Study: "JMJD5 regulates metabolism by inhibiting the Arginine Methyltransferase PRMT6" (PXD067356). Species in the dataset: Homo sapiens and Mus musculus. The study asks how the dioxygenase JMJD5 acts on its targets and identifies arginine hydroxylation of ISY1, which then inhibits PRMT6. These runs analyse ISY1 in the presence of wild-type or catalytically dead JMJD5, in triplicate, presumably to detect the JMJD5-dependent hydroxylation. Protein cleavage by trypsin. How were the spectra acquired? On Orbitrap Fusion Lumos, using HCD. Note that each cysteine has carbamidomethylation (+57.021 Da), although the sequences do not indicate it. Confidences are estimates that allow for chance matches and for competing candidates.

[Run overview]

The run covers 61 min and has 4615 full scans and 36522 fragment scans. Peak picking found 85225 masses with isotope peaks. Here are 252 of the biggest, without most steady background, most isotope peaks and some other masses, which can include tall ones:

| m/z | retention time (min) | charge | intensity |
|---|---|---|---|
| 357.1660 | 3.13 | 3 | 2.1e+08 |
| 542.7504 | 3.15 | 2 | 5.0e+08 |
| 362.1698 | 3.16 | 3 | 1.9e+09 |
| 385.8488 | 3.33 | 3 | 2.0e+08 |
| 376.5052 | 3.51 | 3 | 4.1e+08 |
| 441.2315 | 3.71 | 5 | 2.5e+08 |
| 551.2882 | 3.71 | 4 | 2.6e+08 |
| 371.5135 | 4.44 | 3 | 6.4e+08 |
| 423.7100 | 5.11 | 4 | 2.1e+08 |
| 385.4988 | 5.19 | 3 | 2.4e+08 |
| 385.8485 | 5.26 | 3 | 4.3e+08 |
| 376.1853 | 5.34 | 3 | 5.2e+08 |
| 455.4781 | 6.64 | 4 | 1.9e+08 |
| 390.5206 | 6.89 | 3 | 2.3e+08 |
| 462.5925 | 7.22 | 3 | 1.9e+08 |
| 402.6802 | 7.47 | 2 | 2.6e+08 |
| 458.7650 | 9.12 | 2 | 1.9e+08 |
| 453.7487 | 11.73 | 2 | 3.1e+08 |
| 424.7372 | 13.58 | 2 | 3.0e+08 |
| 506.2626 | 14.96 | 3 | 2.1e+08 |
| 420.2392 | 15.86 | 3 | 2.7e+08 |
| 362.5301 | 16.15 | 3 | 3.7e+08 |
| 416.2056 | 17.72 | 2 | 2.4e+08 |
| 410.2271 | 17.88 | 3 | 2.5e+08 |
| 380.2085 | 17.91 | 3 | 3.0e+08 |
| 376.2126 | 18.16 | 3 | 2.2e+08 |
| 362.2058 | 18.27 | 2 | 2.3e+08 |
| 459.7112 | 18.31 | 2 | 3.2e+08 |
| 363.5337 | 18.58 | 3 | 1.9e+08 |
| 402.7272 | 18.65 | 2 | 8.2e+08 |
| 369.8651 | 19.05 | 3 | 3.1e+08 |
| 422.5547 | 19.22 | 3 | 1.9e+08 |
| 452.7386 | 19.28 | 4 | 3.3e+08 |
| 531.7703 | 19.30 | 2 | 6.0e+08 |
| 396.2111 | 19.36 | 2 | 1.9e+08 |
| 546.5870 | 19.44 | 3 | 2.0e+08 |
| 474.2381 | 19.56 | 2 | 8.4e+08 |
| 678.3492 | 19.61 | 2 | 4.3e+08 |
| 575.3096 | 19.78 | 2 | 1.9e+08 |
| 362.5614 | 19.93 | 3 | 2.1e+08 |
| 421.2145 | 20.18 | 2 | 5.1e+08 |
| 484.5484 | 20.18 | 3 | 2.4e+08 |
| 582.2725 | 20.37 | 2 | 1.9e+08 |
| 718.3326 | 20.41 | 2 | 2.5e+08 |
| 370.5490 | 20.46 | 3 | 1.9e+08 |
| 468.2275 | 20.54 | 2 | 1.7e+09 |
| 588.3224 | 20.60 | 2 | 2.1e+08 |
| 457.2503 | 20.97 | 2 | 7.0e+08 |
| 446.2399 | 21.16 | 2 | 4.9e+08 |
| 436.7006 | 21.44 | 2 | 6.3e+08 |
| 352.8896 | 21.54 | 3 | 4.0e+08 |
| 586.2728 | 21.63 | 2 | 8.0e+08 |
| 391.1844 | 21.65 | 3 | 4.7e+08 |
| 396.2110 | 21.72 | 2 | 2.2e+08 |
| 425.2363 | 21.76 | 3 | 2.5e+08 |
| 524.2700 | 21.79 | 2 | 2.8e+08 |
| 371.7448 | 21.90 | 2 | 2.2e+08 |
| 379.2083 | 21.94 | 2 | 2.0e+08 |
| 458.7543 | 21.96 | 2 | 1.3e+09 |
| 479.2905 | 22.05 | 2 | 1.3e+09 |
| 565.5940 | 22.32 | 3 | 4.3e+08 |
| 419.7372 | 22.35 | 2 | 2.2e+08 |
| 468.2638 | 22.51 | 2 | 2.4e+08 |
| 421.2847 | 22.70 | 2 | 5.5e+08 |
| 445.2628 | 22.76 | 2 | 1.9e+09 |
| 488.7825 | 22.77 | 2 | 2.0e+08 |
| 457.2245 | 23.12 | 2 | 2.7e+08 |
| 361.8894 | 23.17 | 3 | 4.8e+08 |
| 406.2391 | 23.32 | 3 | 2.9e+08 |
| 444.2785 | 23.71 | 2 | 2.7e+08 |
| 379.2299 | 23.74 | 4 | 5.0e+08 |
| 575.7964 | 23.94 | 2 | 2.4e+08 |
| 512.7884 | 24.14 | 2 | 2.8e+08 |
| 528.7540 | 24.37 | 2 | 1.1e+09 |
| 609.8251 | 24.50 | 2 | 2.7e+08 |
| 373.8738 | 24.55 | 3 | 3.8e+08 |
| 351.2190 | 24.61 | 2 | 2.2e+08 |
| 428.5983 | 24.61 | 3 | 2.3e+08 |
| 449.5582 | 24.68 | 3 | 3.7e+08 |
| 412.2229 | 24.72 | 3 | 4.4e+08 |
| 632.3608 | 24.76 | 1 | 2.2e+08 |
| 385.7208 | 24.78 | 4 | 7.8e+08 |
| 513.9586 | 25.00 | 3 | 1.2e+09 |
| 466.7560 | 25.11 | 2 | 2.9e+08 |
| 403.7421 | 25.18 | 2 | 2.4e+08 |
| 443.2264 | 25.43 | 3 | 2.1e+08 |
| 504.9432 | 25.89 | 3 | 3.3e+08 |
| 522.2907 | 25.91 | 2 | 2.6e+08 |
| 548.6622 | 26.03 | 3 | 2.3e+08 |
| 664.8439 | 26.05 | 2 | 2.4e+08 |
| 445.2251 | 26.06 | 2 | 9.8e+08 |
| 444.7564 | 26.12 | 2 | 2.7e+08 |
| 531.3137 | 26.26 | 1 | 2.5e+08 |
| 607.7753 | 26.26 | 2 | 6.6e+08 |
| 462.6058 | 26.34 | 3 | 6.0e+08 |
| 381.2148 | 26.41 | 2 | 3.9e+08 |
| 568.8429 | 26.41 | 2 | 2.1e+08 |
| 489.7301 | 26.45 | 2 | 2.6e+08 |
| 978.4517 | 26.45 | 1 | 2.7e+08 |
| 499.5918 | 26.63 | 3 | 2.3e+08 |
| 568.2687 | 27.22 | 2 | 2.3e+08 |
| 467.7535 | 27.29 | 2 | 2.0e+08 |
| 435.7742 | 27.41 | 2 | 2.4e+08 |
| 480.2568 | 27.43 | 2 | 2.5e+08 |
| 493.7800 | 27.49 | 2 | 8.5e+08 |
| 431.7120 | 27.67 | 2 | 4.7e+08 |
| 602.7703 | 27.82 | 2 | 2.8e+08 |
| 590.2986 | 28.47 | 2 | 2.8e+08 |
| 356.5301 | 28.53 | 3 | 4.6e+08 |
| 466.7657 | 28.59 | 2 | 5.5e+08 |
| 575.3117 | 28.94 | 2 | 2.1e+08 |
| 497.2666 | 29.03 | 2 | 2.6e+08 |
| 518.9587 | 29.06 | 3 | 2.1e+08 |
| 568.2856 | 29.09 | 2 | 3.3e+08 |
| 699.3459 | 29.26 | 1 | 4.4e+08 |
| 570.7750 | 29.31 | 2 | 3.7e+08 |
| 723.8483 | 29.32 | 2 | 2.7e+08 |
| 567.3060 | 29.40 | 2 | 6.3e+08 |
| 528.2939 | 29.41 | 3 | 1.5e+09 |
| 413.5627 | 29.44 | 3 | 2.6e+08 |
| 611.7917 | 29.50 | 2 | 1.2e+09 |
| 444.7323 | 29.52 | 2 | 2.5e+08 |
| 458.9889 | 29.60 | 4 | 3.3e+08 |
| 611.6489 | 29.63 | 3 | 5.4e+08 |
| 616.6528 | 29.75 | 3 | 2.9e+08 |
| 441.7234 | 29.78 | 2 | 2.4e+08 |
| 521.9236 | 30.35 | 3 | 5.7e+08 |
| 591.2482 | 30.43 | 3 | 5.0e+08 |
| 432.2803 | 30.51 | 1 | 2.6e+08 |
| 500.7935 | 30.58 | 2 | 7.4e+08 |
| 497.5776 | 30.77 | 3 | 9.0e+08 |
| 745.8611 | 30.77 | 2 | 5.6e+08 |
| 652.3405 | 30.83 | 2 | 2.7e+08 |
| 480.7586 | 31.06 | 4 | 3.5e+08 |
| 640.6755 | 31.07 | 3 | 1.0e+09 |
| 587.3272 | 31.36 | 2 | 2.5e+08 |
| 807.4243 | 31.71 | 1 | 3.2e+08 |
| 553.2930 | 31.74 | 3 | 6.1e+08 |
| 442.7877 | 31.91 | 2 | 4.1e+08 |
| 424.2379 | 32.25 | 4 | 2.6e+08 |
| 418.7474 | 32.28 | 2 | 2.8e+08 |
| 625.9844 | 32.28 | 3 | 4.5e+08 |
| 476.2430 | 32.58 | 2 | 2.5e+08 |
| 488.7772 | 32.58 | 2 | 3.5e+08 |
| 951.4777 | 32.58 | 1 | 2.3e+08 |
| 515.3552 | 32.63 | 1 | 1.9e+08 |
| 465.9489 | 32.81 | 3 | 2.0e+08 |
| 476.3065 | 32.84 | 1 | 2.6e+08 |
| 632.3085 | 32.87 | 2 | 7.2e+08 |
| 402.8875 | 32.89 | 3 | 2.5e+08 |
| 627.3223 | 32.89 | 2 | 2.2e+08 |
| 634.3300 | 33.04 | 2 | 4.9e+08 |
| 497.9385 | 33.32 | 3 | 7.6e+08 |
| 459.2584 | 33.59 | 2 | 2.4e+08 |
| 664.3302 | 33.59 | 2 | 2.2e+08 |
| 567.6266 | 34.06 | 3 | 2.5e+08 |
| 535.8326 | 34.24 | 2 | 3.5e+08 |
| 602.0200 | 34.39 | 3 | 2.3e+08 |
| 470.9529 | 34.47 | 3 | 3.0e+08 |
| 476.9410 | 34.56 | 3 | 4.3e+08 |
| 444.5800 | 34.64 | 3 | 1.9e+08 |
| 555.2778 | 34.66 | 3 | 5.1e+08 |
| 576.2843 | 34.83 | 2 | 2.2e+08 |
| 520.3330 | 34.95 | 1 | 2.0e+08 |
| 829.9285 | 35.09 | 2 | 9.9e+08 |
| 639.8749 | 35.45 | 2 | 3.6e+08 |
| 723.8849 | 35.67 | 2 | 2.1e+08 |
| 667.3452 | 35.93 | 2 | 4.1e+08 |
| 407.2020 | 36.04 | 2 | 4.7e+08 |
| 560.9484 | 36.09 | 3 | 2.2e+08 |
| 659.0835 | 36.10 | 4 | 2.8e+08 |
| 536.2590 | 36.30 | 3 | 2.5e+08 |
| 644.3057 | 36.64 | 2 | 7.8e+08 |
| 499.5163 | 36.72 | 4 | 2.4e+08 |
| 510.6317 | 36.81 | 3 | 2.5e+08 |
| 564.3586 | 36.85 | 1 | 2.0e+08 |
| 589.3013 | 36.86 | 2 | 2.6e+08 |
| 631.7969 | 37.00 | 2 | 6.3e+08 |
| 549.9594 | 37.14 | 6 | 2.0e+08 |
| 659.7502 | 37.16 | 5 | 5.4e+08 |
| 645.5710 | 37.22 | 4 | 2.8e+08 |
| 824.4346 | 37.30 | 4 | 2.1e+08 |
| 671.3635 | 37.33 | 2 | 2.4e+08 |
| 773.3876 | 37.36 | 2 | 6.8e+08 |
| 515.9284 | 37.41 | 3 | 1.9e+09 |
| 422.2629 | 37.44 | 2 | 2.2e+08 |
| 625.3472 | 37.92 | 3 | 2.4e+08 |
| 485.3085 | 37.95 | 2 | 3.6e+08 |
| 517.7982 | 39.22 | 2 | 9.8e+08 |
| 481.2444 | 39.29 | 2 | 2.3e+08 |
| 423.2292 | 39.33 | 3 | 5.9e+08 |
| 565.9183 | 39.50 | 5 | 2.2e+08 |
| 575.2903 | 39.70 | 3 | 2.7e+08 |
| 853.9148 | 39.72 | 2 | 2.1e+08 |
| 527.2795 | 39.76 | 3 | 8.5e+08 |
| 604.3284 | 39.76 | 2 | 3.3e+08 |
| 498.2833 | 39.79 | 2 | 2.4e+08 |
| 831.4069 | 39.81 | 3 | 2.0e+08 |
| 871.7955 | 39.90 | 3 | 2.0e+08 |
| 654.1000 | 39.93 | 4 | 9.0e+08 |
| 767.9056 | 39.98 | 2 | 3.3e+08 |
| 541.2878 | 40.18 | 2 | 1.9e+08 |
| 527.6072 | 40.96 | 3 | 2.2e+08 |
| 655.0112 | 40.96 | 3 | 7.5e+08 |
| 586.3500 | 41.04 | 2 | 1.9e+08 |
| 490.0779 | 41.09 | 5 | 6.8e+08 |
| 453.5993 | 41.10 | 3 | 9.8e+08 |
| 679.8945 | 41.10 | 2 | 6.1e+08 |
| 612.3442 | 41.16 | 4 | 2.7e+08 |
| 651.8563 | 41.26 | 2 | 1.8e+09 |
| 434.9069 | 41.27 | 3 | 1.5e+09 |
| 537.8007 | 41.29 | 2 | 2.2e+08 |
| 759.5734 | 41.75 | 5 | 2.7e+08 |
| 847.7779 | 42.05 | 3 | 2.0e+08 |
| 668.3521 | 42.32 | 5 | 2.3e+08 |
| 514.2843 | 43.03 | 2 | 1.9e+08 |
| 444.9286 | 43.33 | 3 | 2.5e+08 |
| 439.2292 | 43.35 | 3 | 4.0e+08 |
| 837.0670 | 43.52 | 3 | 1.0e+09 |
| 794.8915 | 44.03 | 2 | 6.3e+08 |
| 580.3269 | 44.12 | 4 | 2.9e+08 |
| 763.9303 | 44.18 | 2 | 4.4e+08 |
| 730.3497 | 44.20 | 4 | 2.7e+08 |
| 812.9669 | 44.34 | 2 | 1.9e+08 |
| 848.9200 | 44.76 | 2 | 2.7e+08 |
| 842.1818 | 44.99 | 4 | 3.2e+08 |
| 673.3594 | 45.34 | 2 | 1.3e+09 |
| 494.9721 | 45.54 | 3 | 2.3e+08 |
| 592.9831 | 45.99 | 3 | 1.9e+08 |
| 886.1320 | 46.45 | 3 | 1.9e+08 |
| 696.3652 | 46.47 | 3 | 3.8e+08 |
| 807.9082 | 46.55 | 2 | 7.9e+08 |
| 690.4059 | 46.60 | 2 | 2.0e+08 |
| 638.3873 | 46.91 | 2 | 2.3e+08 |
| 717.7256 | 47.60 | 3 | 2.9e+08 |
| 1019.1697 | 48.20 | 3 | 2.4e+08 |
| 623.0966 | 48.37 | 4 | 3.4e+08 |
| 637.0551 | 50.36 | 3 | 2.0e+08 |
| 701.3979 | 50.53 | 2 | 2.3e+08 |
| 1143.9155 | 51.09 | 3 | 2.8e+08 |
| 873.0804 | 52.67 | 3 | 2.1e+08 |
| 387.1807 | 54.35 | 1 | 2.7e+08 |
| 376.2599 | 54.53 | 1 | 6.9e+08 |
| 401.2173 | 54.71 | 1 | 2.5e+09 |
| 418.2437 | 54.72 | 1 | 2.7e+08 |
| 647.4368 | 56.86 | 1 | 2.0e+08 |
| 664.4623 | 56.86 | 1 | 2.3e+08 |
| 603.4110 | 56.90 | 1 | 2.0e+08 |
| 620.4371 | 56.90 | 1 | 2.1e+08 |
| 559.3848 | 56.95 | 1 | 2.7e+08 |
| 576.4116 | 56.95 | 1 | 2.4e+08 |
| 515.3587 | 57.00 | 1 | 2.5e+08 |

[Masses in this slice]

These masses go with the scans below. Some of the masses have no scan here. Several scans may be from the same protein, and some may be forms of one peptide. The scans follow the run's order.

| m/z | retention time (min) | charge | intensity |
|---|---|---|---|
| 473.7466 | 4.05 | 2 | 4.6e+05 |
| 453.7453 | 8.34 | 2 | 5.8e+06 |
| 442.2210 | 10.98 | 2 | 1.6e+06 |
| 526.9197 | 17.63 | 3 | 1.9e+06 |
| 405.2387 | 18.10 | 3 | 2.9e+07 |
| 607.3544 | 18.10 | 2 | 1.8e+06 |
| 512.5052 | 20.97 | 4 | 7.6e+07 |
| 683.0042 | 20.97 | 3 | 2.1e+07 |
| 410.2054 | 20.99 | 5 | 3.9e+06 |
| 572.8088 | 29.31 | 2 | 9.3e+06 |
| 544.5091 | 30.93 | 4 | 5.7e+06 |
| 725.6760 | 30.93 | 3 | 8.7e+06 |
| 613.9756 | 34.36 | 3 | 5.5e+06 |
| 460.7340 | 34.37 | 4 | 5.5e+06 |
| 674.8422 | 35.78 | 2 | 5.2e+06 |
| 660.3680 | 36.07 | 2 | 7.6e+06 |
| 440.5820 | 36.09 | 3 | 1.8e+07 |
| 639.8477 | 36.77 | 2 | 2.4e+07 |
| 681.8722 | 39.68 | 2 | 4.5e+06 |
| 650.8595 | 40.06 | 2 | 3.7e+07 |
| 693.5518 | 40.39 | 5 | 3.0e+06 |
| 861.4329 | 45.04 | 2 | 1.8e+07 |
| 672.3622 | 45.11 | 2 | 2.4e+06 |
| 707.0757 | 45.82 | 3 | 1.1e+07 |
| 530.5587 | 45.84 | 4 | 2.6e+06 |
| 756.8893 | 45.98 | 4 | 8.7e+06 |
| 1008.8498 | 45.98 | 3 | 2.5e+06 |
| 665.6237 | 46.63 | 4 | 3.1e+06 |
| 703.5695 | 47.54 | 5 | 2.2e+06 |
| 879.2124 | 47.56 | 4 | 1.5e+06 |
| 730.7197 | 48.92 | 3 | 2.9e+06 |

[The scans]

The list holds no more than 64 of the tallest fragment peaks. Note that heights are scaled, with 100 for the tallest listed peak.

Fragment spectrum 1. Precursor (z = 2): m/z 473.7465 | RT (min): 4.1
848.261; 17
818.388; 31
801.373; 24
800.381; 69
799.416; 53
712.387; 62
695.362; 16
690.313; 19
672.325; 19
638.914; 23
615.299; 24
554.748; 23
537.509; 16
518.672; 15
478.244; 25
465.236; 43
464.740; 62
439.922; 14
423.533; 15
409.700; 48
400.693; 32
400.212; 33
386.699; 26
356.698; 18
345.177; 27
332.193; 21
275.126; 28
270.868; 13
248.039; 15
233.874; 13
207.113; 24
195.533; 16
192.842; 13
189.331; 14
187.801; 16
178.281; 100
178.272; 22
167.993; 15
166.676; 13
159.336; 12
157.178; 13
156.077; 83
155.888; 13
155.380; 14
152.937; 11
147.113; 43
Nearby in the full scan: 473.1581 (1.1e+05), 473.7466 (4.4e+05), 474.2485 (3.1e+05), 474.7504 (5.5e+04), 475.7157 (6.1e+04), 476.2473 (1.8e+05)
Sequence: FSSRHGQK
P(correct): 0.99
Peak annotations: 147.113 y1, 332.193 y3, 712.387 y6, 356.698 y6++, 799.416 y7, 400.212 y7++, 478.244 b4, 615.299 b5, 672.325 b6, 800.381 b7, 400.693 b7++, 695.362 y6-NH3, 207.113 a2, 464.740 prec-H2O++, 465.236 prec-NH3++

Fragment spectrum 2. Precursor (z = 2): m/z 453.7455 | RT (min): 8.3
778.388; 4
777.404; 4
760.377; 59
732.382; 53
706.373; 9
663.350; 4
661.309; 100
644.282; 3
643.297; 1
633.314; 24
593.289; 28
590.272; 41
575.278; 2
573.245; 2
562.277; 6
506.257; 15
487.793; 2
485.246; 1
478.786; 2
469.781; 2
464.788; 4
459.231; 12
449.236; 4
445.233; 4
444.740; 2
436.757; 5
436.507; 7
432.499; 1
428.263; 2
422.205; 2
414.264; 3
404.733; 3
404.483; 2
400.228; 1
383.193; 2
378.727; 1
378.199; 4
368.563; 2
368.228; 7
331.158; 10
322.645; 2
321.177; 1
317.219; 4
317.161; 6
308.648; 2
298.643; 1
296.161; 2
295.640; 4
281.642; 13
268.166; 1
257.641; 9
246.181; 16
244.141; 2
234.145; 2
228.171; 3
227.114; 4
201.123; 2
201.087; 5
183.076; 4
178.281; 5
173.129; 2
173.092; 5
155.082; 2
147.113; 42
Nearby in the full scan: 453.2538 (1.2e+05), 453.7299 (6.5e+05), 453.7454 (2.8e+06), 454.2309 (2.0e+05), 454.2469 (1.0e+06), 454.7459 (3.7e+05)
Sequence: SRTNMAVK
P(correct): 0.99
Peak annotations: 147.113 y1, 246.181 y2, 317.219 y3, 663.350 y6, 244.141 b2, 459.231 b4, 590.272 b5, 295.640 b5++, 661.309 b6, 331.158 b6++, 760.377 b7, 228.171 y2-H2O, 227.114 b2-NH3, 573.245 b5-NH3, 643.297 b6-H2O, 644.282 b6-NH3, 322.645 b6-NH3++, 562.277 a5, 633.314 a6, 732.382 a7, 444.740 prec-H2O++, 445.233 prec-NH3++
Likely also present: EALSGAGSSK/2 at m/z 453.73, with 201.087 b2, 234.145 y2, 321.177 y3, 378.199 y4, 449.236 y5, 506.257 y6, 593.289 y7, 706.373 y8

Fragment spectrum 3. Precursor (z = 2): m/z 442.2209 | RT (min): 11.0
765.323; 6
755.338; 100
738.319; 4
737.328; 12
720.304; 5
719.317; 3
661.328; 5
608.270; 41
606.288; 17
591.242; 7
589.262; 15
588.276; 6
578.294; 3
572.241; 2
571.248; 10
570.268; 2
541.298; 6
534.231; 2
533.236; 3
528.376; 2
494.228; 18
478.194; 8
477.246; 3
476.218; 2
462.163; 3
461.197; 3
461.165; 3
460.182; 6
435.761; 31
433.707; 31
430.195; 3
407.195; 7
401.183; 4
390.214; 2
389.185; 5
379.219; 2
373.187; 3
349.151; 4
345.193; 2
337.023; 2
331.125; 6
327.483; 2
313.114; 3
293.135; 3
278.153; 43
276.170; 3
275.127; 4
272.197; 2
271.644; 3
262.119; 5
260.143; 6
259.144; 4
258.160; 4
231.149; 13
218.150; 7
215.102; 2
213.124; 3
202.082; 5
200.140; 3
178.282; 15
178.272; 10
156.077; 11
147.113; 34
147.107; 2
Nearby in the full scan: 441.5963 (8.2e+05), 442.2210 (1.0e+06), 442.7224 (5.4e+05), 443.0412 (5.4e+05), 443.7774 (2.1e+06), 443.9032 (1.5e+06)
Sequence: KFNSEMK
P(correct): 0.99
Peak annotations: 147.113 y1, 278.153 y2, 407.195 y3, 494.228 y4, 608.270 y5, 755.338 y6, 276.170 b2, 390.214 b3, 477.246 b4, 606.288 b5, 737.328 b6, 260.143 y2-H2O, 389.185 y3-H2O, 476.218 y4-H2O, 591.242 y5-NH3, 738.319 y6-NH3, 258.160 b2-H2O, 259.144 b2-NH3, 373.187 b3-NH3, 588.276 b5-H2O, 589.262 b5-NH3, 719.317 b6-H2O, 720.304 b6-NH3, 578.294 a5, 433.707 prec-NH3++, 202.082 int(NS), 262.119 int(FN), 313.114 int(NSE-H2O), 331.125 int(NSE), 349.151 int(FNS), 462.163 int(NSEM), 478.194 int(FNSE)

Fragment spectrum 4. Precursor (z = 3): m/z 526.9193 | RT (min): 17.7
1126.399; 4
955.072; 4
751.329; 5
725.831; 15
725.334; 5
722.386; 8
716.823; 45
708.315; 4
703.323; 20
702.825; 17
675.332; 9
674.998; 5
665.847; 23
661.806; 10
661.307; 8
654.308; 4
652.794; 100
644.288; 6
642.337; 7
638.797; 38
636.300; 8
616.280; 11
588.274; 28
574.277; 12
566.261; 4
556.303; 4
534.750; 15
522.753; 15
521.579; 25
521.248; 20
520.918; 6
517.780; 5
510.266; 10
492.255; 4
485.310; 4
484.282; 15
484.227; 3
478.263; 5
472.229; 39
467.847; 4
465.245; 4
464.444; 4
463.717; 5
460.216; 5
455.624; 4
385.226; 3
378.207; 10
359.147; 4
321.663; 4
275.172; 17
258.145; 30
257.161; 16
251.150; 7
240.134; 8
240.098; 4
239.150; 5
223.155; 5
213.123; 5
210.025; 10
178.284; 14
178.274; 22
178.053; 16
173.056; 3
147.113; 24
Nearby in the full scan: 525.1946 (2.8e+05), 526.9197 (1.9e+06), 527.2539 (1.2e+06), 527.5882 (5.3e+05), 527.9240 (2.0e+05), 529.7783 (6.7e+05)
Sequence: RSRWNQDTMEQK
P(correct): 0.99
Peak annotations: 147.113 y1, 275.172 y2, 636.300 y5, 751.329 y6, 472.229 b7++, 522.753 b8++, 588.274 b9++, 652.794 b10++, 716.823 b11++, 257.161 y2-H2O, 258.145 y2-NH3, 702.825 y11-H2O++, 463.717 b7-NH3++, 708.315 b11-NH3++, 520.918 prec-H2O+++, 521.248 prec-NH3+++, 521.579 prec-NH3+++ isotope, 703.323 y11-H2O++ isotope

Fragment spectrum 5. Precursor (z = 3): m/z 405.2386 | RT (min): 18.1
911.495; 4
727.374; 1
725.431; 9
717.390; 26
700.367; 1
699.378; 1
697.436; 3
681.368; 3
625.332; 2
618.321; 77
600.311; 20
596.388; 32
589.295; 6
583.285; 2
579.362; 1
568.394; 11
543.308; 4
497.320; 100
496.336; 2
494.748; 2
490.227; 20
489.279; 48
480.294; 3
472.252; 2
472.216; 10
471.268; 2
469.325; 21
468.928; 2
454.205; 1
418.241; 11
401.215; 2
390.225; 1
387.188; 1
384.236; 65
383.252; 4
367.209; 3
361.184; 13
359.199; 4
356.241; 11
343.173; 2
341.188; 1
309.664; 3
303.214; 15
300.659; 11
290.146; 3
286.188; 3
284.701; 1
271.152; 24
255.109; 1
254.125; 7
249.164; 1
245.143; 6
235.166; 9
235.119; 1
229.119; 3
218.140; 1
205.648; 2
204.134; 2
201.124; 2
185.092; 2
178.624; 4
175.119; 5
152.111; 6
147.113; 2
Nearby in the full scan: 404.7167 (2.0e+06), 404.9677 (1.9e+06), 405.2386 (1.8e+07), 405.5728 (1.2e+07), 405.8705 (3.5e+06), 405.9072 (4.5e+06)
Sequence: NRIIVEADRK
P(correct): 0.99
Peak annotations: 147.113 y1, 303.214 y2, 152.111 y2++, 418.241 y3, 489.279 y4, 245.143 y4++, 618.321 y5, 309.664 y5++, 717.390 y6, 359.199 y6++, 271.152 b2, 384.236 b3, 497.320 b4, 249.164 b4++, 596.388 b5, 725.431 b6, 911.495 b8, 286.188 y2-NH3, 401.215 y3-NH3, 471.268 y4-H2O, 472.252 y4-NH3, 600.311 y5-H2O, 300.659 y5-H2O++, 699.378 y6-H2O, 700.367 y6-NH3, 254.125 b2-NH3, 367.209 b3-NH3, 480.294 b4-NH3, 579.362 b5-NH3, 390.225 b7-NH3++, 356.241 a3, 469.325 a4, 568.394 a5, 697.436 a6, 201.124 int(VE-CO), 229.119 int(VE), 343.173 int(ADR), 472.216 int(EADR)

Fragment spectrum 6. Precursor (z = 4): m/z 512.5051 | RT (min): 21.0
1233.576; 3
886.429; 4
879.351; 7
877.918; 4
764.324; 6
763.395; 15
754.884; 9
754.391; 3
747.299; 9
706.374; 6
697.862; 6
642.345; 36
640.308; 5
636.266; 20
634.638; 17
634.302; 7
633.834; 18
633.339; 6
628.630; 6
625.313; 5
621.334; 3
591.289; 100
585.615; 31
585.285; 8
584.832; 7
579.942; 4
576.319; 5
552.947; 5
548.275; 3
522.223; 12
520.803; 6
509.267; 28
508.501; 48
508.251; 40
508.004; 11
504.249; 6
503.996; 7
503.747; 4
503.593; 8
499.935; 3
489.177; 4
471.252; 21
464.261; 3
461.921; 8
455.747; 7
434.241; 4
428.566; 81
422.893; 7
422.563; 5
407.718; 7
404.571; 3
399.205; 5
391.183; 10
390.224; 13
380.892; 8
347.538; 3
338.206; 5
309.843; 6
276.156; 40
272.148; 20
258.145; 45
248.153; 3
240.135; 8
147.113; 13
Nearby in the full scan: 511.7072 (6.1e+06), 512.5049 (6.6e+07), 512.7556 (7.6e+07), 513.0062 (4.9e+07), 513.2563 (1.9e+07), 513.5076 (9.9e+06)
Sequence: KDVMLQNGETPKDLSDEK
P(correct): 0.90
Peak annotations: 147.113 y1, 276.156 y2, 391.183 y3, 640.308 y17+++, 508.251 b9++, 552.947 b15+++, 634.302 b17+++, 258.145 y2-H2O, 877.918 b16-NH3++, 508.004 prec-H2O++++

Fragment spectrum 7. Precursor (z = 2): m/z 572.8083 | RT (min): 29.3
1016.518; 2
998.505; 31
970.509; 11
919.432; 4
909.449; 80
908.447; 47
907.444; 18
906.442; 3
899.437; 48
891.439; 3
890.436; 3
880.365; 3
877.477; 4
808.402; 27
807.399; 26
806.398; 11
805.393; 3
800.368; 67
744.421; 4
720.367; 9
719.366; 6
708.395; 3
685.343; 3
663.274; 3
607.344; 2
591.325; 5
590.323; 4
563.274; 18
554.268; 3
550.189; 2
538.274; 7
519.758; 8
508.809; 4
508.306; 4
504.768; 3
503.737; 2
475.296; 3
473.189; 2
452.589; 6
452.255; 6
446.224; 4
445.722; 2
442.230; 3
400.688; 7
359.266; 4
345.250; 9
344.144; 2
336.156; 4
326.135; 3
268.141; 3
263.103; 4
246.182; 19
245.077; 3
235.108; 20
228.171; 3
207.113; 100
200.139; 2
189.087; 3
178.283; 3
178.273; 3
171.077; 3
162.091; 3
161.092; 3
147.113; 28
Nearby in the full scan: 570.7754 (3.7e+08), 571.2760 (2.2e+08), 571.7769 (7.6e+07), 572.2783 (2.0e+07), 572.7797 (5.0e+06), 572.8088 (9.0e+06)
Sequence: [Gln->pyro-Glu]-QRAAQFDVVK
P(correct): 0.99
Peak annotations: 147.113 y1, 246.182 y2, 345.250 y3, 607.344 y5, 877.477 y8, 268.141 b2, 538.274 b5, 685.343 b6, 800.368 b7, 400.688 b7++, 899.437 b8, 998.505 b9, 228.171 y2-H2O, 590.323 y5-NH3, 970.509 a9

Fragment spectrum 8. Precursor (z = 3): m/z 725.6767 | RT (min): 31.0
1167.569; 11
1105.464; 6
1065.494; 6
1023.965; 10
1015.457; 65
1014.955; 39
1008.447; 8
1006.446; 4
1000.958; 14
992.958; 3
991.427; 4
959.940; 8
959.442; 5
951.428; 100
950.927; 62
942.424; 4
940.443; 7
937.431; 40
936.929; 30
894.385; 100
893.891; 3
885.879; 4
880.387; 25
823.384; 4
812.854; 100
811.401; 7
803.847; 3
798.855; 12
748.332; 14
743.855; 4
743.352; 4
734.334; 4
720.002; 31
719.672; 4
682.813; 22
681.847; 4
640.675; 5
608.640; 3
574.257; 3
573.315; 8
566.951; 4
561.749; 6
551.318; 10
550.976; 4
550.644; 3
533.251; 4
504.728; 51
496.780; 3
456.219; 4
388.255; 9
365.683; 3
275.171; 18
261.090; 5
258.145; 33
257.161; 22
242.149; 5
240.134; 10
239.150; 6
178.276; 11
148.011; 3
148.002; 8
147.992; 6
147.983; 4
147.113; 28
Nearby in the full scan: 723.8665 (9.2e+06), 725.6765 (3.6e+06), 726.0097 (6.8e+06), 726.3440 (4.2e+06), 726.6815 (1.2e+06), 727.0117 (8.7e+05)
Sequence: SSNRERYDNLEMEYLQK
P(correct): 0.99
Peak annotations: 147.113 y1, 275.171 y2, 388.255 y3, 551.318 y4, 811.401 y6, 940.443 y7, 1167.569 y9, 574.257 b5, 365.683 b6++, 1008.447 b8, 504.728 b8++, 561.749 b9++, 682.813 b11++, 748.332 b12++, 812.854 b13++, 894.385 b14++, 950.927 b15++, 1014.955 b16++, 257.161 y2-H2O, 258.145 y2-NH3, 991.427 b8-NH3, 1105.464 b9-NH3, 803.847 b13-H2O++, 885.879 b14-NH3++, 1006.446 b16-NH3++, 719.672 prec-H2O+++, 720.002 prec-NH3+++, 242.149 int(LQ), 261.090 int(EM), 951.428 b15++ isotope, 1015.457 b16++ isotope

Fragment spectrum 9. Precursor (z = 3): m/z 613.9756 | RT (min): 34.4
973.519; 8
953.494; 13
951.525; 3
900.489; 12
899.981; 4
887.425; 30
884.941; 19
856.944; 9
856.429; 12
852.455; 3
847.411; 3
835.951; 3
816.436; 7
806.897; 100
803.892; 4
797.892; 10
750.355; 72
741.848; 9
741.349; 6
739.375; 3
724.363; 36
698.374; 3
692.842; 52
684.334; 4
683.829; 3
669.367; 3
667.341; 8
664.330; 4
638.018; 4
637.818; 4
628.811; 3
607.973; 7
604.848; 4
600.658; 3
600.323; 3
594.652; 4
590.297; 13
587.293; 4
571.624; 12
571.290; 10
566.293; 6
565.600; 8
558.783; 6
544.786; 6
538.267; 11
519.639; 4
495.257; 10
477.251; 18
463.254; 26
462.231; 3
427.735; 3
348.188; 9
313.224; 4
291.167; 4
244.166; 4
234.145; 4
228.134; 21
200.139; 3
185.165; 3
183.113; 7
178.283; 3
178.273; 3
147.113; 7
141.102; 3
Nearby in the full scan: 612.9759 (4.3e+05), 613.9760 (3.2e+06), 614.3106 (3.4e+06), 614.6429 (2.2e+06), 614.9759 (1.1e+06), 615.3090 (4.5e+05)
Sequence: AGVLDGRFHYGTAFGGSK
P(correct): 0.99
Peak annotations: 147.113 y1, 234.145 y2, 291.167 y3, 348.188 y4, 495.257 y5, 566.293 y6, 667.341 y7, 724.363 y8, 887.425 y9, 664.330 y12++, 692.842 y13++, 750.355 y14++, 806.897 y15++, 538.267 y15+++, 856.429 y16++, 571.290 y16+++, 884.941 y17++, 590.297 y17+++, 228.134 b3, 669.367 b7, 816.436 b8, 953.494 b9, 477.251 b9++, 558.783 b10++, 587.293 b11++, 637.818 b12++, 803.892 b16++, 847.411 b17++, 684.334 y13-NH3++, 741.349 y14-H2O++, 741.848 y14-NH3++, 797.892 y15-H2O++, 628.811 b12-H2O++, 200.139 a3, 607.973 prec-H2O+++, 571.624 y16+++ isotope

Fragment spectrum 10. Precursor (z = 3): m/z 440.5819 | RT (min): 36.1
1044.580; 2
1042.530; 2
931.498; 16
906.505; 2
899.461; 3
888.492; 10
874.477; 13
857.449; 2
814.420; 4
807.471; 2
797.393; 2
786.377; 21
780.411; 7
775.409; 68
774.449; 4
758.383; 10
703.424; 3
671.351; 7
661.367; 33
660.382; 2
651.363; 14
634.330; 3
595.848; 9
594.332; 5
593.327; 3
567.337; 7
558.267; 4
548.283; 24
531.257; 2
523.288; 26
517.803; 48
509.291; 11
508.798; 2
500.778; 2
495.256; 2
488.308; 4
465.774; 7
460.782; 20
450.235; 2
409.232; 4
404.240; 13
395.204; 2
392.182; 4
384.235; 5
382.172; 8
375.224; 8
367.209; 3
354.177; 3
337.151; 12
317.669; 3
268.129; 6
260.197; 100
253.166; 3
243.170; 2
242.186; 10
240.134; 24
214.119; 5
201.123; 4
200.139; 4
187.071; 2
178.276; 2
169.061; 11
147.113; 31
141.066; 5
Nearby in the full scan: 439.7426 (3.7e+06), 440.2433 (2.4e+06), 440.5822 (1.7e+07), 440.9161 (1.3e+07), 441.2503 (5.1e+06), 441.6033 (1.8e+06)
Sequence: EGVNIRYLDLK
P(correct): 0.99
Peak annotations: 147.113 y1, 260.197 y2, 375.224 y3, 488.308 y4, 807.471 y6, 404.240 y6++, 460.782 y7++, 517.803 y8++, 567.337 y9++, 595.848 y10++, 187.071 b2, 242.186 y2-H2O, 243.170 y2-NH3, 508.798 y8-H2O++, 509.291 y8-NH3++, 169.061 b2-H2O, 268.129 b3-H2O, 382.172 b4-H2O, 495.256 b5-H2O, 814.420 b7-H2O, 1042.530 b9-H2O, 214.119 int(VN), 384.235 int(NIR), 392.182 int(YLD), 548.283 int(RYLD)

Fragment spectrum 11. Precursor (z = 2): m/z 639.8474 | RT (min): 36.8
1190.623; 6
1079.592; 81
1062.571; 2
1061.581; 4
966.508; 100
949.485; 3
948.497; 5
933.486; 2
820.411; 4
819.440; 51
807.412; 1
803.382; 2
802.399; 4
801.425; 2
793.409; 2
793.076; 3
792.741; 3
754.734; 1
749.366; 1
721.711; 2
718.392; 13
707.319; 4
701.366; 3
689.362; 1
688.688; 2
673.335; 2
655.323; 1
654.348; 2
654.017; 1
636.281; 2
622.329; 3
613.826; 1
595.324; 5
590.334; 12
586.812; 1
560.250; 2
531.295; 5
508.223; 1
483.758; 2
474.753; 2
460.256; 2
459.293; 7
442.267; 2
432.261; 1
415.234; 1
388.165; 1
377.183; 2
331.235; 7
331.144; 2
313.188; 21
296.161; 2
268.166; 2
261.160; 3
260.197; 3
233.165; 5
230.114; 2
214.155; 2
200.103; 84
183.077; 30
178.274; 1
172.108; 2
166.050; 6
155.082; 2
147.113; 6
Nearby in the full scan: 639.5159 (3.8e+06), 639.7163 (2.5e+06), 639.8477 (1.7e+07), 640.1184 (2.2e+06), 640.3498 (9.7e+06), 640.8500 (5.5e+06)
Sequence: AQIFTQMQALK
P(correct): 0.99
Peak annotations: 147.113 y1, 260.197 y2, 331.235 y3, 459.293 y4, 590.334 y5, 718.392 y6, 819.440 y7, 966.508 y8, 483.758 y8++, 1079.592 y9, 200.103 b2, 313.188 b3, 460.256 b4, 689.362 b6, 820.411 b7, 442.267 y4-NH3, 701.366 y6-NH3, 801.425 y7-H2O, 948.497 y8-H2O, 949.485 y8-NH3, 474.753 y8-H2O++, 1061.581 y9-H2O, 1062.571 y9-NH3, 531.295 y9-H2O++, 1190.623 y10-NH3, 595.324 y10-H2O++, 183.077 b2-NH3, 296.161 b3-NH3, 802.399 b7-H2O, 803.382 b7-NH3, 172.108 a2, 432.261 a4, 230.114 int(TQ), 233.165 int(IF-CO), 261.160 int(IF), 331.144 int(MQA), 377.183 int(FTQ), 388.165 int(QMQ), 508.223 int(FTQM)

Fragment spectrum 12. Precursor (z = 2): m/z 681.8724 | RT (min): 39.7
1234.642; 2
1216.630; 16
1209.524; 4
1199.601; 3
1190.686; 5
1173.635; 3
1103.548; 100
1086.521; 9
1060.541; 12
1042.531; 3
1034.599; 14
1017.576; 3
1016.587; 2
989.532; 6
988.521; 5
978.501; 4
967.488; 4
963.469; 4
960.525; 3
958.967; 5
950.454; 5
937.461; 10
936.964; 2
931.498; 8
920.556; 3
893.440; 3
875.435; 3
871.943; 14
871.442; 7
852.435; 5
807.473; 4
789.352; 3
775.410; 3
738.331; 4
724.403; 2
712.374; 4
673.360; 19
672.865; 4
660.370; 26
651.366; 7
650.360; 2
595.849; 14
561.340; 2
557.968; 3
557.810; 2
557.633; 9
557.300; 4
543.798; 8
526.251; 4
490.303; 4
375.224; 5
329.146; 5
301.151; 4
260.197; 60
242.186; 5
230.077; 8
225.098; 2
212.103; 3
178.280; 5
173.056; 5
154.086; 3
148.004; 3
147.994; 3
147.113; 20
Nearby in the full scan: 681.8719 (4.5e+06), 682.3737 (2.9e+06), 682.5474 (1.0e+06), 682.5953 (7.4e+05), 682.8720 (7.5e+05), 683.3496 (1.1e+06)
Relative to scan 10, this peptide measures about 43.01 Da heavier. Shared peaks include that scan's y1, y2, y3, y6 and y10++. Moved by the same mass: scan 10's b2 to 230.077.
Sequence: [Carbamyl]-EGVNIRYLDLK
P(correct): 0.90
Peak annotations: 147.113 y1, 260.197 y2, 375.224 y3, 651.366 y5, 807.473 y6, 920.556 y7, 1034.599 y8, 1190.686 y10, 595.849 y10++, 173.056 b1, 230.077 b2, 329.146 b3, 712.374 b6, 875.435 b7, 988.521 b8, 1103.548 b9, 1216.630 b10, 242.186 y2-H2O, 1016.587 y8-H2O, 1017.576 y8-NH3, 1086.521 b9-NH3, 1199.601 b10-NH3, 301.151 a3, 960.525 a8, 672.865 prec-H2O++, 673.360 prec-NH3++, 989.532 b8 isotope

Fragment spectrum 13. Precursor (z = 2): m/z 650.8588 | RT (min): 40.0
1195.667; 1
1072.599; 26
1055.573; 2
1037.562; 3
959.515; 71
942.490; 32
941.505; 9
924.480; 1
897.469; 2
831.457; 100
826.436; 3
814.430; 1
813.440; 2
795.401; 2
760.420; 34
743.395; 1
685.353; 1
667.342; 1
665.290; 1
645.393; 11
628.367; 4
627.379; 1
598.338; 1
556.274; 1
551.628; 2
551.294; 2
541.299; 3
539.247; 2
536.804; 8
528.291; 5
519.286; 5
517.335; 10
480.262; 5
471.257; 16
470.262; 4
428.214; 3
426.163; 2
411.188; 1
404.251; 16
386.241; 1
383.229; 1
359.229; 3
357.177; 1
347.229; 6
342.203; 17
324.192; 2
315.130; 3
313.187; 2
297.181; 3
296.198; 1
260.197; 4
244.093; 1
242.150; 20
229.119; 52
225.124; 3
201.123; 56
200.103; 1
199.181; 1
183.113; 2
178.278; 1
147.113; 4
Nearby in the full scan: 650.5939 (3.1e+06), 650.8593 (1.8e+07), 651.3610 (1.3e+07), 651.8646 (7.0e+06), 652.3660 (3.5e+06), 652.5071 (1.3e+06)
Sequence: DLLQADQLGSLK
P(correct): 0.99
Peak annotations: 147.113 y1, 260.197 y2, 347.229 y3, 404.251 y4, 517.335 y5, 645.393 y6, 760.420 y7, 831.457 y8, 959.515 y9, 480.262 y9++, 1072.599 y10, 536.804 y10++, 229.119 b2, 342.203 b3, 470.262 b4, 541.299 b5, 897.469 b8, 386.241 y4-H2O, 627.379 y6-H2O, 628.367 y6-NH3, 743.395 y7-NH3, 813.440 y8-H2O, 814.430 y8-NH3, 941.505 y9-H2O, 942.490 y9-NH3, 471.257 y9-H2O++, 1055.573 y10-NH3, 528.291 y10-NH3++, 324.192 b3-H2O, 201.123 a2, 200.103 int(QA), 242.150 int(LQ), 244.093 int(DQ), 313.187 int(LQA), 315.130 int(QAD), 357.177 int(DQL), 428.214 int(LQAD)

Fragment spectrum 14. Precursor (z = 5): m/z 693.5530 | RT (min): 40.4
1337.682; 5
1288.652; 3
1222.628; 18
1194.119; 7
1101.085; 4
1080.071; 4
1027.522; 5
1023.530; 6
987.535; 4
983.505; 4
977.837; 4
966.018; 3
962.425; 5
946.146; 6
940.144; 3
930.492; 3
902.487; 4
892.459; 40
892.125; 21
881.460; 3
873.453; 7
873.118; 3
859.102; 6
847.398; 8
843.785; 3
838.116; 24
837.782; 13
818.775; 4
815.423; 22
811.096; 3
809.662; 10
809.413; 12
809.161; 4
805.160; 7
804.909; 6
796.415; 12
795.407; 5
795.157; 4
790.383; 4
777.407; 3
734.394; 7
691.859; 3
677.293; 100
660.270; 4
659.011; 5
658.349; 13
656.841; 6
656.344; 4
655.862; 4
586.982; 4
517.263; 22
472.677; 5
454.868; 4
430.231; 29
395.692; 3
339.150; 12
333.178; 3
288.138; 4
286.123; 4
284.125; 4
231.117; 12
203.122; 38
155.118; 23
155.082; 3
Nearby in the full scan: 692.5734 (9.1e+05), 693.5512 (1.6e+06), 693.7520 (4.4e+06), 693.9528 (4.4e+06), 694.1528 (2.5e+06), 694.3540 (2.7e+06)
Sequence: VMGPMLDAATRKPIWRHEILDADGICSPGEK
P(correct): 0.90
Peak annotations: 333.178 y3, 430.231 y4, 517.263 y5, 677.293 y6, 339.150 y6++, 790.383 y7, 395.692 y7++, 847.398 y8, 962.425 y9, 983.505 y26+++, 231.117 b2, 288.138 b3, 811.096 b21+++, 873.118 b23+++, 1337.682 b24++, 892.125 b24+++, 660.270 y6-NH3, 203.122 a2, 155.082 int(GP), 284.125 int(PGE), 286.123 int(MGP), 873.453 b23+++ isotope, 892.459 b24+++ isotope

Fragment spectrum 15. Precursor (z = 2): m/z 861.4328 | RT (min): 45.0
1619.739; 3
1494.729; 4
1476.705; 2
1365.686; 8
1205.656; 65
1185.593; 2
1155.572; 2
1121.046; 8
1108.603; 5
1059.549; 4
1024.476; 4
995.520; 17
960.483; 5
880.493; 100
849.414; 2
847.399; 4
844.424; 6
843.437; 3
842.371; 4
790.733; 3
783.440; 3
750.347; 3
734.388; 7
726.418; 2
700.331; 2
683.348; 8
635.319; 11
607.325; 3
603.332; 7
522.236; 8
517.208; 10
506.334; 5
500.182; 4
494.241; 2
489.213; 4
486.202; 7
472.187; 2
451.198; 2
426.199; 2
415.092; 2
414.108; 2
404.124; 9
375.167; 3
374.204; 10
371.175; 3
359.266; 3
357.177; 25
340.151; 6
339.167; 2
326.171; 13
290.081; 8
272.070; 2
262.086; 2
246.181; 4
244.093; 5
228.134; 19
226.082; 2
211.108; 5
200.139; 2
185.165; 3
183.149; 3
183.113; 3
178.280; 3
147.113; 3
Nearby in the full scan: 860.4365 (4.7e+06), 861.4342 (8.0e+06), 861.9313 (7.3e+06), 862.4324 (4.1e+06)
Sequence: LNECPLDPGGYFIVK
P(correct): 0.99
Peak annotations: 147.113 y1, 246.181 y2, 359.266 y3, 506.334 y4, 726.418 y6, 783.440 y7, 880.493 y8, 995.520 y9, 1108.603 y10, 1205.656 y11, 603.332 y11++, 1365.686 y12, 683.348 y12++, 1494.729 y13, 228.134 b2, 357.177 b3, 517.208 b4, 842.371 b7, 211.108 b2-NH3, 339.167 b3-H2O, 340.151 b3-NH3, 500.182 b4-NH3, 200.139 a2, 489.213 a4, 226.082 int(NE-H2O), 244.093 int(NE), 262.086 int(EC-CO), 272.070 int(EC-H2O), 290.081 int(EC), 326.171 int(PLD), 371.175 int(CPL), 375.167 int(PGGY), 404.124 int(NEC), 486.202 int(CPLD), 522.236 int(PGGYF), 635.319 int(PGGYFI)

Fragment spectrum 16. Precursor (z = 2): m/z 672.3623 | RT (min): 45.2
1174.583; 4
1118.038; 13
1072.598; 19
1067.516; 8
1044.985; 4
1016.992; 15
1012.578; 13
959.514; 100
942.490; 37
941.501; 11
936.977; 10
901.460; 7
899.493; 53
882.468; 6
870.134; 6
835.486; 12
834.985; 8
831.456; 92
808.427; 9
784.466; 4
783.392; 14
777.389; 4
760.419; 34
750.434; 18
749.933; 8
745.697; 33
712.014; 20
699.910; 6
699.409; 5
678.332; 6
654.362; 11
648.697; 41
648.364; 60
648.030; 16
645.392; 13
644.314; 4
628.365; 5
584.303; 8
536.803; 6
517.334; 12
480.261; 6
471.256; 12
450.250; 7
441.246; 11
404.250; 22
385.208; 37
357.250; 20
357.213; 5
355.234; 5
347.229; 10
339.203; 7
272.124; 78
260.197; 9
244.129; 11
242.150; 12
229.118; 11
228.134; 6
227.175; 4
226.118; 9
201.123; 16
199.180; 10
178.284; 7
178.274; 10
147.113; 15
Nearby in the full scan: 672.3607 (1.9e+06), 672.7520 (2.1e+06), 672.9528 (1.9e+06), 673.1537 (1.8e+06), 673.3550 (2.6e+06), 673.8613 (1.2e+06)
Relative to scan 13, the neutral mass is about 43.01 Da heavier. Recurring here: that scan's y5, y6, y7, y8, y9, y9++, y10 and y10++. Shifted by that mass: that scan's b2 to 272.124, b3 to 385.208, b5 to 584.303.
Sequence: [Carbamyl]-DLLQADQLGSLK
P(correct): 0.85
Peak annotations: 147.113 y1, 260.197 y2, 347.229 y3, 404.250 y4, 517.334 y5, 645.392 y6, 760.419 y7, 831.456 y8, 959.514 y9, 480.261 y9++, 1072.598 y10, 536.803 y10++, 272.124 b2, 385.208 b3, 584.303 b5, 628.365 y6-NH3, 941.501 y9-H2O, 942.490 y9-NH3, 471.256 y9-H2O++, 244.129 a2, 357.213 a3, 199.180 int(LL-CO), 201.123 int(SL), 227.175 int(LL), 242.150 int(LQ), 355.234 int(LLQ)

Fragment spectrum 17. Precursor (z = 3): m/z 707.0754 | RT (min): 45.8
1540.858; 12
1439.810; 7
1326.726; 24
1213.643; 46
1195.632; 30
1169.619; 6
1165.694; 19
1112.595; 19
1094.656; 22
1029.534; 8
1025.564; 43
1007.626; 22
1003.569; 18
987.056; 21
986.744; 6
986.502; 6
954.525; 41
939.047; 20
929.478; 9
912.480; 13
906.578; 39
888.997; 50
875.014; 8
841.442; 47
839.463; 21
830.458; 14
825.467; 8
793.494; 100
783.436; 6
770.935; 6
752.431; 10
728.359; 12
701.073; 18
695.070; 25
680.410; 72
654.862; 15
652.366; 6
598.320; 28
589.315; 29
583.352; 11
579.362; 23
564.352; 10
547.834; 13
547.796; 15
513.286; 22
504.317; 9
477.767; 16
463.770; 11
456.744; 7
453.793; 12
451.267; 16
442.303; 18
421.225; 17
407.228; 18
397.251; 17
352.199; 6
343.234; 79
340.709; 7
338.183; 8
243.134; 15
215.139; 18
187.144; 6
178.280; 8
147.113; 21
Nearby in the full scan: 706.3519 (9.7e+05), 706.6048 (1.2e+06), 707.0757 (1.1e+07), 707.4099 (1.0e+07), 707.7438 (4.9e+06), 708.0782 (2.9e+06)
Sequence: IEEARELLASTILTHVPVK
P(correct): 0.99
Peak annotations: 147.113 y1, 343.234 y3, 442.303 y4, 579.362 y5, 680.410 y6, 340.709 y6++, 793.494 y7, 397.251 y7++, 906.578 y8, 453.793 y8++, 1007.626 y9, 504.317 y9++, 1094.656 y10, 547.834 y10++, 1165.694 y11, 583.352 y11++, 939.047 y17++, 1003.569 y18++, 243.134 b2, 728.359 b6, 841.442 b7, 421.225 b7++, 954.525 b8, 477.767 b8++, 1025.564 b9, 513.286 b9++, 1112.595 b10, 1213.643 b11, 1326.726 b12, 1439.810 b13, 1540.858 b14, 770.935 b14++, 839.463 b15++, 888.997 b16++, 987.056 b18++, 547.796 b10-H2O++, 1195.632 b11-H2O, 598.320 b11-H2O++, 654.862 b12-H2O++, 830.458 b15-H2O++, 215.139 a2, 701.073 prec-H2O+++, 338.183 int(THV), 352.199 int(LTH), 451.267 int(LTHV)

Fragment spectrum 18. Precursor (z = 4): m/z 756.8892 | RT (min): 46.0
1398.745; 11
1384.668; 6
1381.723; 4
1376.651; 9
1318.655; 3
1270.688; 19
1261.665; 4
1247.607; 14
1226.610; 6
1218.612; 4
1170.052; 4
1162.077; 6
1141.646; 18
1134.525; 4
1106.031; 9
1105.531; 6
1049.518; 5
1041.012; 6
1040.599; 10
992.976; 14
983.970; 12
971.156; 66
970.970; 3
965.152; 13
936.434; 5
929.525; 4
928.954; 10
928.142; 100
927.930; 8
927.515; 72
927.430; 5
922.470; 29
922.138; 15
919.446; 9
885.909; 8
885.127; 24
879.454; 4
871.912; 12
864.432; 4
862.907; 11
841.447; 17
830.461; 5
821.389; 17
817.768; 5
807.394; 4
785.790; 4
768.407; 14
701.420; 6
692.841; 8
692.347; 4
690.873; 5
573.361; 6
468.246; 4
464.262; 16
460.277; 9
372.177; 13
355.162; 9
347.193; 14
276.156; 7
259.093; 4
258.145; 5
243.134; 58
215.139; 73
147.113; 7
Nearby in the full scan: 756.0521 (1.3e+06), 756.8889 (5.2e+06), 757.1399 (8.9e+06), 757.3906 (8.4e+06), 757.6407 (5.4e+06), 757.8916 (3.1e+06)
Sequence: IEEMAEQERFLLHQETLPEQLLAEK
P(correct): 0.99
Peak annotations: 147.113 y1, 276.156 y2, 347.193 y3, 460.277 y4, 573.361 y5, 701.420 y6, 830.461 y7, 927.515 y8, 464.262 y8++, 1040.599 y9, 1141.646 y10, 1270.688 y11, 1398.745 y12, 768.407 y13++, 817.768 y20+++, 1261.665 y21++, 841.447 y21+++, 885.127 y22+++, 928.142 y23+++, 971.156 y24+++, 243.134 b2, 372.177 b3, 1376.651 b11, 992.976 b16++, 1049.518 b17++, 258.145 y2-H2O, 1381.723 y12-NH3, 690.873 y12-H2O++, 983.970 b16-H2O++, 1041.012 b17-NH3++, 215.139 a2, 259.093 int(EE), 355.162 int(PEQ), 468.246 int(LPEQ)

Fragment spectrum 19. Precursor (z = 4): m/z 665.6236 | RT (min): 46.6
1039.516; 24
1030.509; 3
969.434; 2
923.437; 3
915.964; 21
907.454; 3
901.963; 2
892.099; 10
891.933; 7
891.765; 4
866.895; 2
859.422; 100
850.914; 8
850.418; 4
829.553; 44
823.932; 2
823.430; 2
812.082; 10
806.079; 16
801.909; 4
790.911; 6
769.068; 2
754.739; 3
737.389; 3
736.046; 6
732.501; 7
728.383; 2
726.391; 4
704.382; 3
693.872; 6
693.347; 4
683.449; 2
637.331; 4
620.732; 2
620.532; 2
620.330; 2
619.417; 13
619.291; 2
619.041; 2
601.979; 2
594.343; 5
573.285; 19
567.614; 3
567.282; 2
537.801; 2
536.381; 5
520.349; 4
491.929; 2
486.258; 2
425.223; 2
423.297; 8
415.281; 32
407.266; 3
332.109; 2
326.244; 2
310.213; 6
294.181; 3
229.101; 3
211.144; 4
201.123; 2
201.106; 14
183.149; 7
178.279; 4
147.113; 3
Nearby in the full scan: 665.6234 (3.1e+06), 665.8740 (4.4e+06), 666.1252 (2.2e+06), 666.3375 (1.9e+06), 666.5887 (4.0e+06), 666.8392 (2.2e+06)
Sequence: QGRFYLRHNTLSEDIPIVIIFK
P(correct): 0.99
Peak annotations: 147.113 y1, 294.181 y2, 407.266 y3, 520.349 y4, 619.417 y5, 310.213 y5++, 732.501 y6, 829.553 y7, 415.281 y7++, 637.331 b10++, 425.223 b10+++, 693.872 b11++, 737.389 b12++, 491.929 b12+++, 801.909 b13++, 859.422 b14++, 573.285 b14+++, 915.964 b15++, 728.383 b12-H2O++, 850.418 b14-H2O++, 850.914 b14-NH3++, 907.454 b15-NH3++, 183.149 int(IP-CO), 201.123 int(LS), 211.144 int(IP), 326.244 int(IVI), 332.109 int(SED), 423.297 int(IPIV), 536.381 int(PIVII), 683.449 int(PIVIIF)

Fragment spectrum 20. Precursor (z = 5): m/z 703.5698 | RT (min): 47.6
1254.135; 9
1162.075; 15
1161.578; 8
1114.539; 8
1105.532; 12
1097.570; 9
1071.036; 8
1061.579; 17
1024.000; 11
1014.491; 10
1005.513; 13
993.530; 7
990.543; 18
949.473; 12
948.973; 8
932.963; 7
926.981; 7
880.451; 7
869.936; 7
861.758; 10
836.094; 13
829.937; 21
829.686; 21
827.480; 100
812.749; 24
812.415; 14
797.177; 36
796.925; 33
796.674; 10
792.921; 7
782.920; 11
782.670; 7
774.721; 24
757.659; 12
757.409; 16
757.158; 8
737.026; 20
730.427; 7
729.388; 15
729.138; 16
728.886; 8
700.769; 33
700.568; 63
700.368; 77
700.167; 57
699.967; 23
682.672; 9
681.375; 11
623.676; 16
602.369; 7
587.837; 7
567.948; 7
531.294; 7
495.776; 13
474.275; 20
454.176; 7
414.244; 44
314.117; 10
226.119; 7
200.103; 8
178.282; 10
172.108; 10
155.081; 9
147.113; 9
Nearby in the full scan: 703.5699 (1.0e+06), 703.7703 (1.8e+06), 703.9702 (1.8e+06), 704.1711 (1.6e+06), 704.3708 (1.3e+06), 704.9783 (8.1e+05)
Sequence: QAMGTIGYNQRNRIDTLMYLLAYPQKPMVK
P(correct): 0.90
Peak annotations: 147.113 y1, 474.275 y4, 602.369 y5, 730.427 y6, 827.480 y7, 414.244 y7++, 990.543 y8, 495.776 y8++, 1061.579 y9, 531.294 y9++, 587.837 y10++, 200.103 b2, 782.920 y13-NH3++, 314.117 b3-NH3, 1024.000 b18-NH3++, 1105.532 b19-NH3++, 1161.578 b20-H2O++, 1162.075 b20-NH3++, 1254.135 b22-NH3++, 172.108 a2, 699.967 prec-H2O^5, 700.167 prec-NH3^5, 681.375 int(PQKPMV), 700.368 prec-NH3^5 isotope, 700.568 prec-NH3^5 2nd isotope, 700.769 prec-NH3^5 3rd isotope

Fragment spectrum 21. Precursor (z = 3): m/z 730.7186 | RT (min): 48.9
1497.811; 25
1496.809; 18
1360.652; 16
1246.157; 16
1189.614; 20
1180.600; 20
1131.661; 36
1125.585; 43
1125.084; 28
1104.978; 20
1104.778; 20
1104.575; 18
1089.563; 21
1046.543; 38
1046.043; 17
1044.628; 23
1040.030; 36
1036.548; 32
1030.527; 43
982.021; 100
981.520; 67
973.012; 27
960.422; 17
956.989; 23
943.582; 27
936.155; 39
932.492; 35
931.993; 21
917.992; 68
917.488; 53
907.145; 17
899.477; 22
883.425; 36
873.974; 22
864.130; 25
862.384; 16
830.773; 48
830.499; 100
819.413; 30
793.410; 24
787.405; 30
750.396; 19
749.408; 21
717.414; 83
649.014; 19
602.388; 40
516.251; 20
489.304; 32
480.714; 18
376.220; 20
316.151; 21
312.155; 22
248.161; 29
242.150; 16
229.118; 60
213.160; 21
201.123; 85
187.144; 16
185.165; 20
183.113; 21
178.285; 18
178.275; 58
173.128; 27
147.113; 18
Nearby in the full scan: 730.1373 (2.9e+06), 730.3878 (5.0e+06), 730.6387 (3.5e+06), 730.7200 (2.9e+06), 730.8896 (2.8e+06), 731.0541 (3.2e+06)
Sequence: VEQSAERCVSTLLDLIQTK
P(correct): 0.99
Peak annotations: 147.113 y1, 248.161 y2, 376.220 y3, 489.304 y4, 602.388 y5, 717.414 y6, 830.499 y7, 943.582 y8, 1044.628 y9, 1131.661 y10, 873.974 y15++, 917.488 y16++, 981.520 y17++, 1046.043 y18++, 229.118 b2, 960.422 b8, 480.714 b8++, 1360.652 b12, 973.012 y17-NH3++, 201.123 a2, 917.992 y16++ isotope, 982.021 y17++ isotope, 1046.543 y18++ isotope

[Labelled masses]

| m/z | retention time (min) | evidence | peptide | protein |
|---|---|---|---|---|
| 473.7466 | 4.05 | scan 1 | FSSRHGQK | POLR3B |
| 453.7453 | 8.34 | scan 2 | SRTNMAVK | POLR3B |
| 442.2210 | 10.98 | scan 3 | KFNSEMK | POLR3B |
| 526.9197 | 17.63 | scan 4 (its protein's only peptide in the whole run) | RSRWNQDTMEQK | SF1 (rests on one peptide) |
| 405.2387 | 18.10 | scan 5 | NRIIVEADRK | POLR3B |
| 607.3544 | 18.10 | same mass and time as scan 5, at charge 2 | NRIIVEADRK | POLR3B |
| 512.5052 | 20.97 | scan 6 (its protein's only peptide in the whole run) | KDVMLQNGETPKDLSDEK | Chd4 (rests on one peptide) |
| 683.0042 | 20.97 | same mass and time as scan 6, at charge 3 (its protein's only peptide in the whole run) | KDVMLQNGETPKDLSDEK | Chd4 (rests on one peptide) |
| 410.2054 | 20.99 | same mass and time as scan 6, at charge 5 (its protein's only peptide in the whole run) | KDVMLQNGETPKDLSDEK | Chd4 (rests on one peptide) |
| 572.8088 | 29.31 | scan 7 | [Gln->pyro-Glu]-QRAAQFDVVK | POLR3B |
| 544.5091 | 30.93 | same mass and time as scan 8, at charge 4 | SSNRERYDNLEMEYLQK | NUP133 |
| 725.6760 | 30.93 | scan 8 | SSNRERYDNLEMEYLQK | NUP133 |
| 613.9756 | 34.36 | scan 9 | AGVLDGRFHYGTAFGGSK | POLR3B |
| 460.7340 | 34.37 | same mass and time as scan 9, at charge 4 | AGVLDGRFHYGTAFGGSK | POLR3B |
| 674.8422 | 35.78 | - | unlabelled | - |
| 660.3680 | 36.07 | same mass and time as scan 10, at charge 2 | EGVNIRYLDLK | NUP133 |
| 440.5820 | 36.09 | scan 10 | EGVNIRYLDLK | NUP133 |
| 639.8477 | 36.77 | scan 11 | AQIFTQMQALK | POLR3B |
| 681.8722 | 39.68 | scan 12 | [Carbamyl]-EGVNIRYLDLK | NUP133 |
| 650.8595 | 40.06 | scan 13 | DLLQADQLGSLK | NUP133 |
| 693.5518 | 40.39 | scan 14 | VMGPMLDAATRKPIWRHEILDADGICSPGEK | POLR3B |
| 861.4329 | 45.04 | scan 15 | LNECPLDPGGYFIVK | POLR3B |
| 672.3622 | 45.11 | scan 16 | [Carbamyl]-DLLQADQLGSLK | NUP133 |
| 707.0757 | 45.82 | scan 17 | IEEARELLASTILTHVPVK | POLR3B |
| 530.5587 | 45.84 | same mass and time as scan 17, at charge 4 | IEEARELLASTILTHVPVK | POLR3B |
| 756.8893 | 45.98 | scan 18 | IEEMAEQERFLLHQETLPEQLLAEK | NUP133 |
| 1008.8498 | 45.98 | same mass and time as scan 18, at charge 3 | IEEMAEQERFLLHQETLPEQLLAEK | NUP133 |
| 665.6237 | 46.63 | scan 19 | QGRFYLRHNTLSEDIPIVIIFK | POLR3B |
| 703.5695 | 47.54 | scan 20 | QAMGTIGYNQRNRIDTLMYLLAYPQKPMVK | POLR3B |
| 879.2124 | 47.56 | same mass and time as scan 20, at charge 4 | QAMGTIGYNQRNRIDTLMYLLAYPQKPMVK | POLR3B |
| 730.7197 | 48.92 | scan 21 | VEQSAERCVSTLLDLIQTK | AP2B1 (or a close relative) |

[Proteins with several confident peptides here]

- Scans 1, 2, 3, 5, 7, 9, 11, 14, 15, 17, 19 and 20: 12 peptides of DNA-directed RNA polymerase III subunit RPC2 (POLR3B, Q9NW08). These scans cover residues 158-172, 187-196, 212-241, 275-285, 306-324, 379-385, 395-404, 692-721, 790-820, 897-904 and 951-968 of its 1133 residues.
- Scans 8, 10, 12, 13, 16 and 18: 4 peptides of Nuclear pore complex protein Nup133 (NUP133, Q8WUM0). These scans cover residues 336-346, 826-842, 992-1016 and 1124-1135 of its 1156 residues.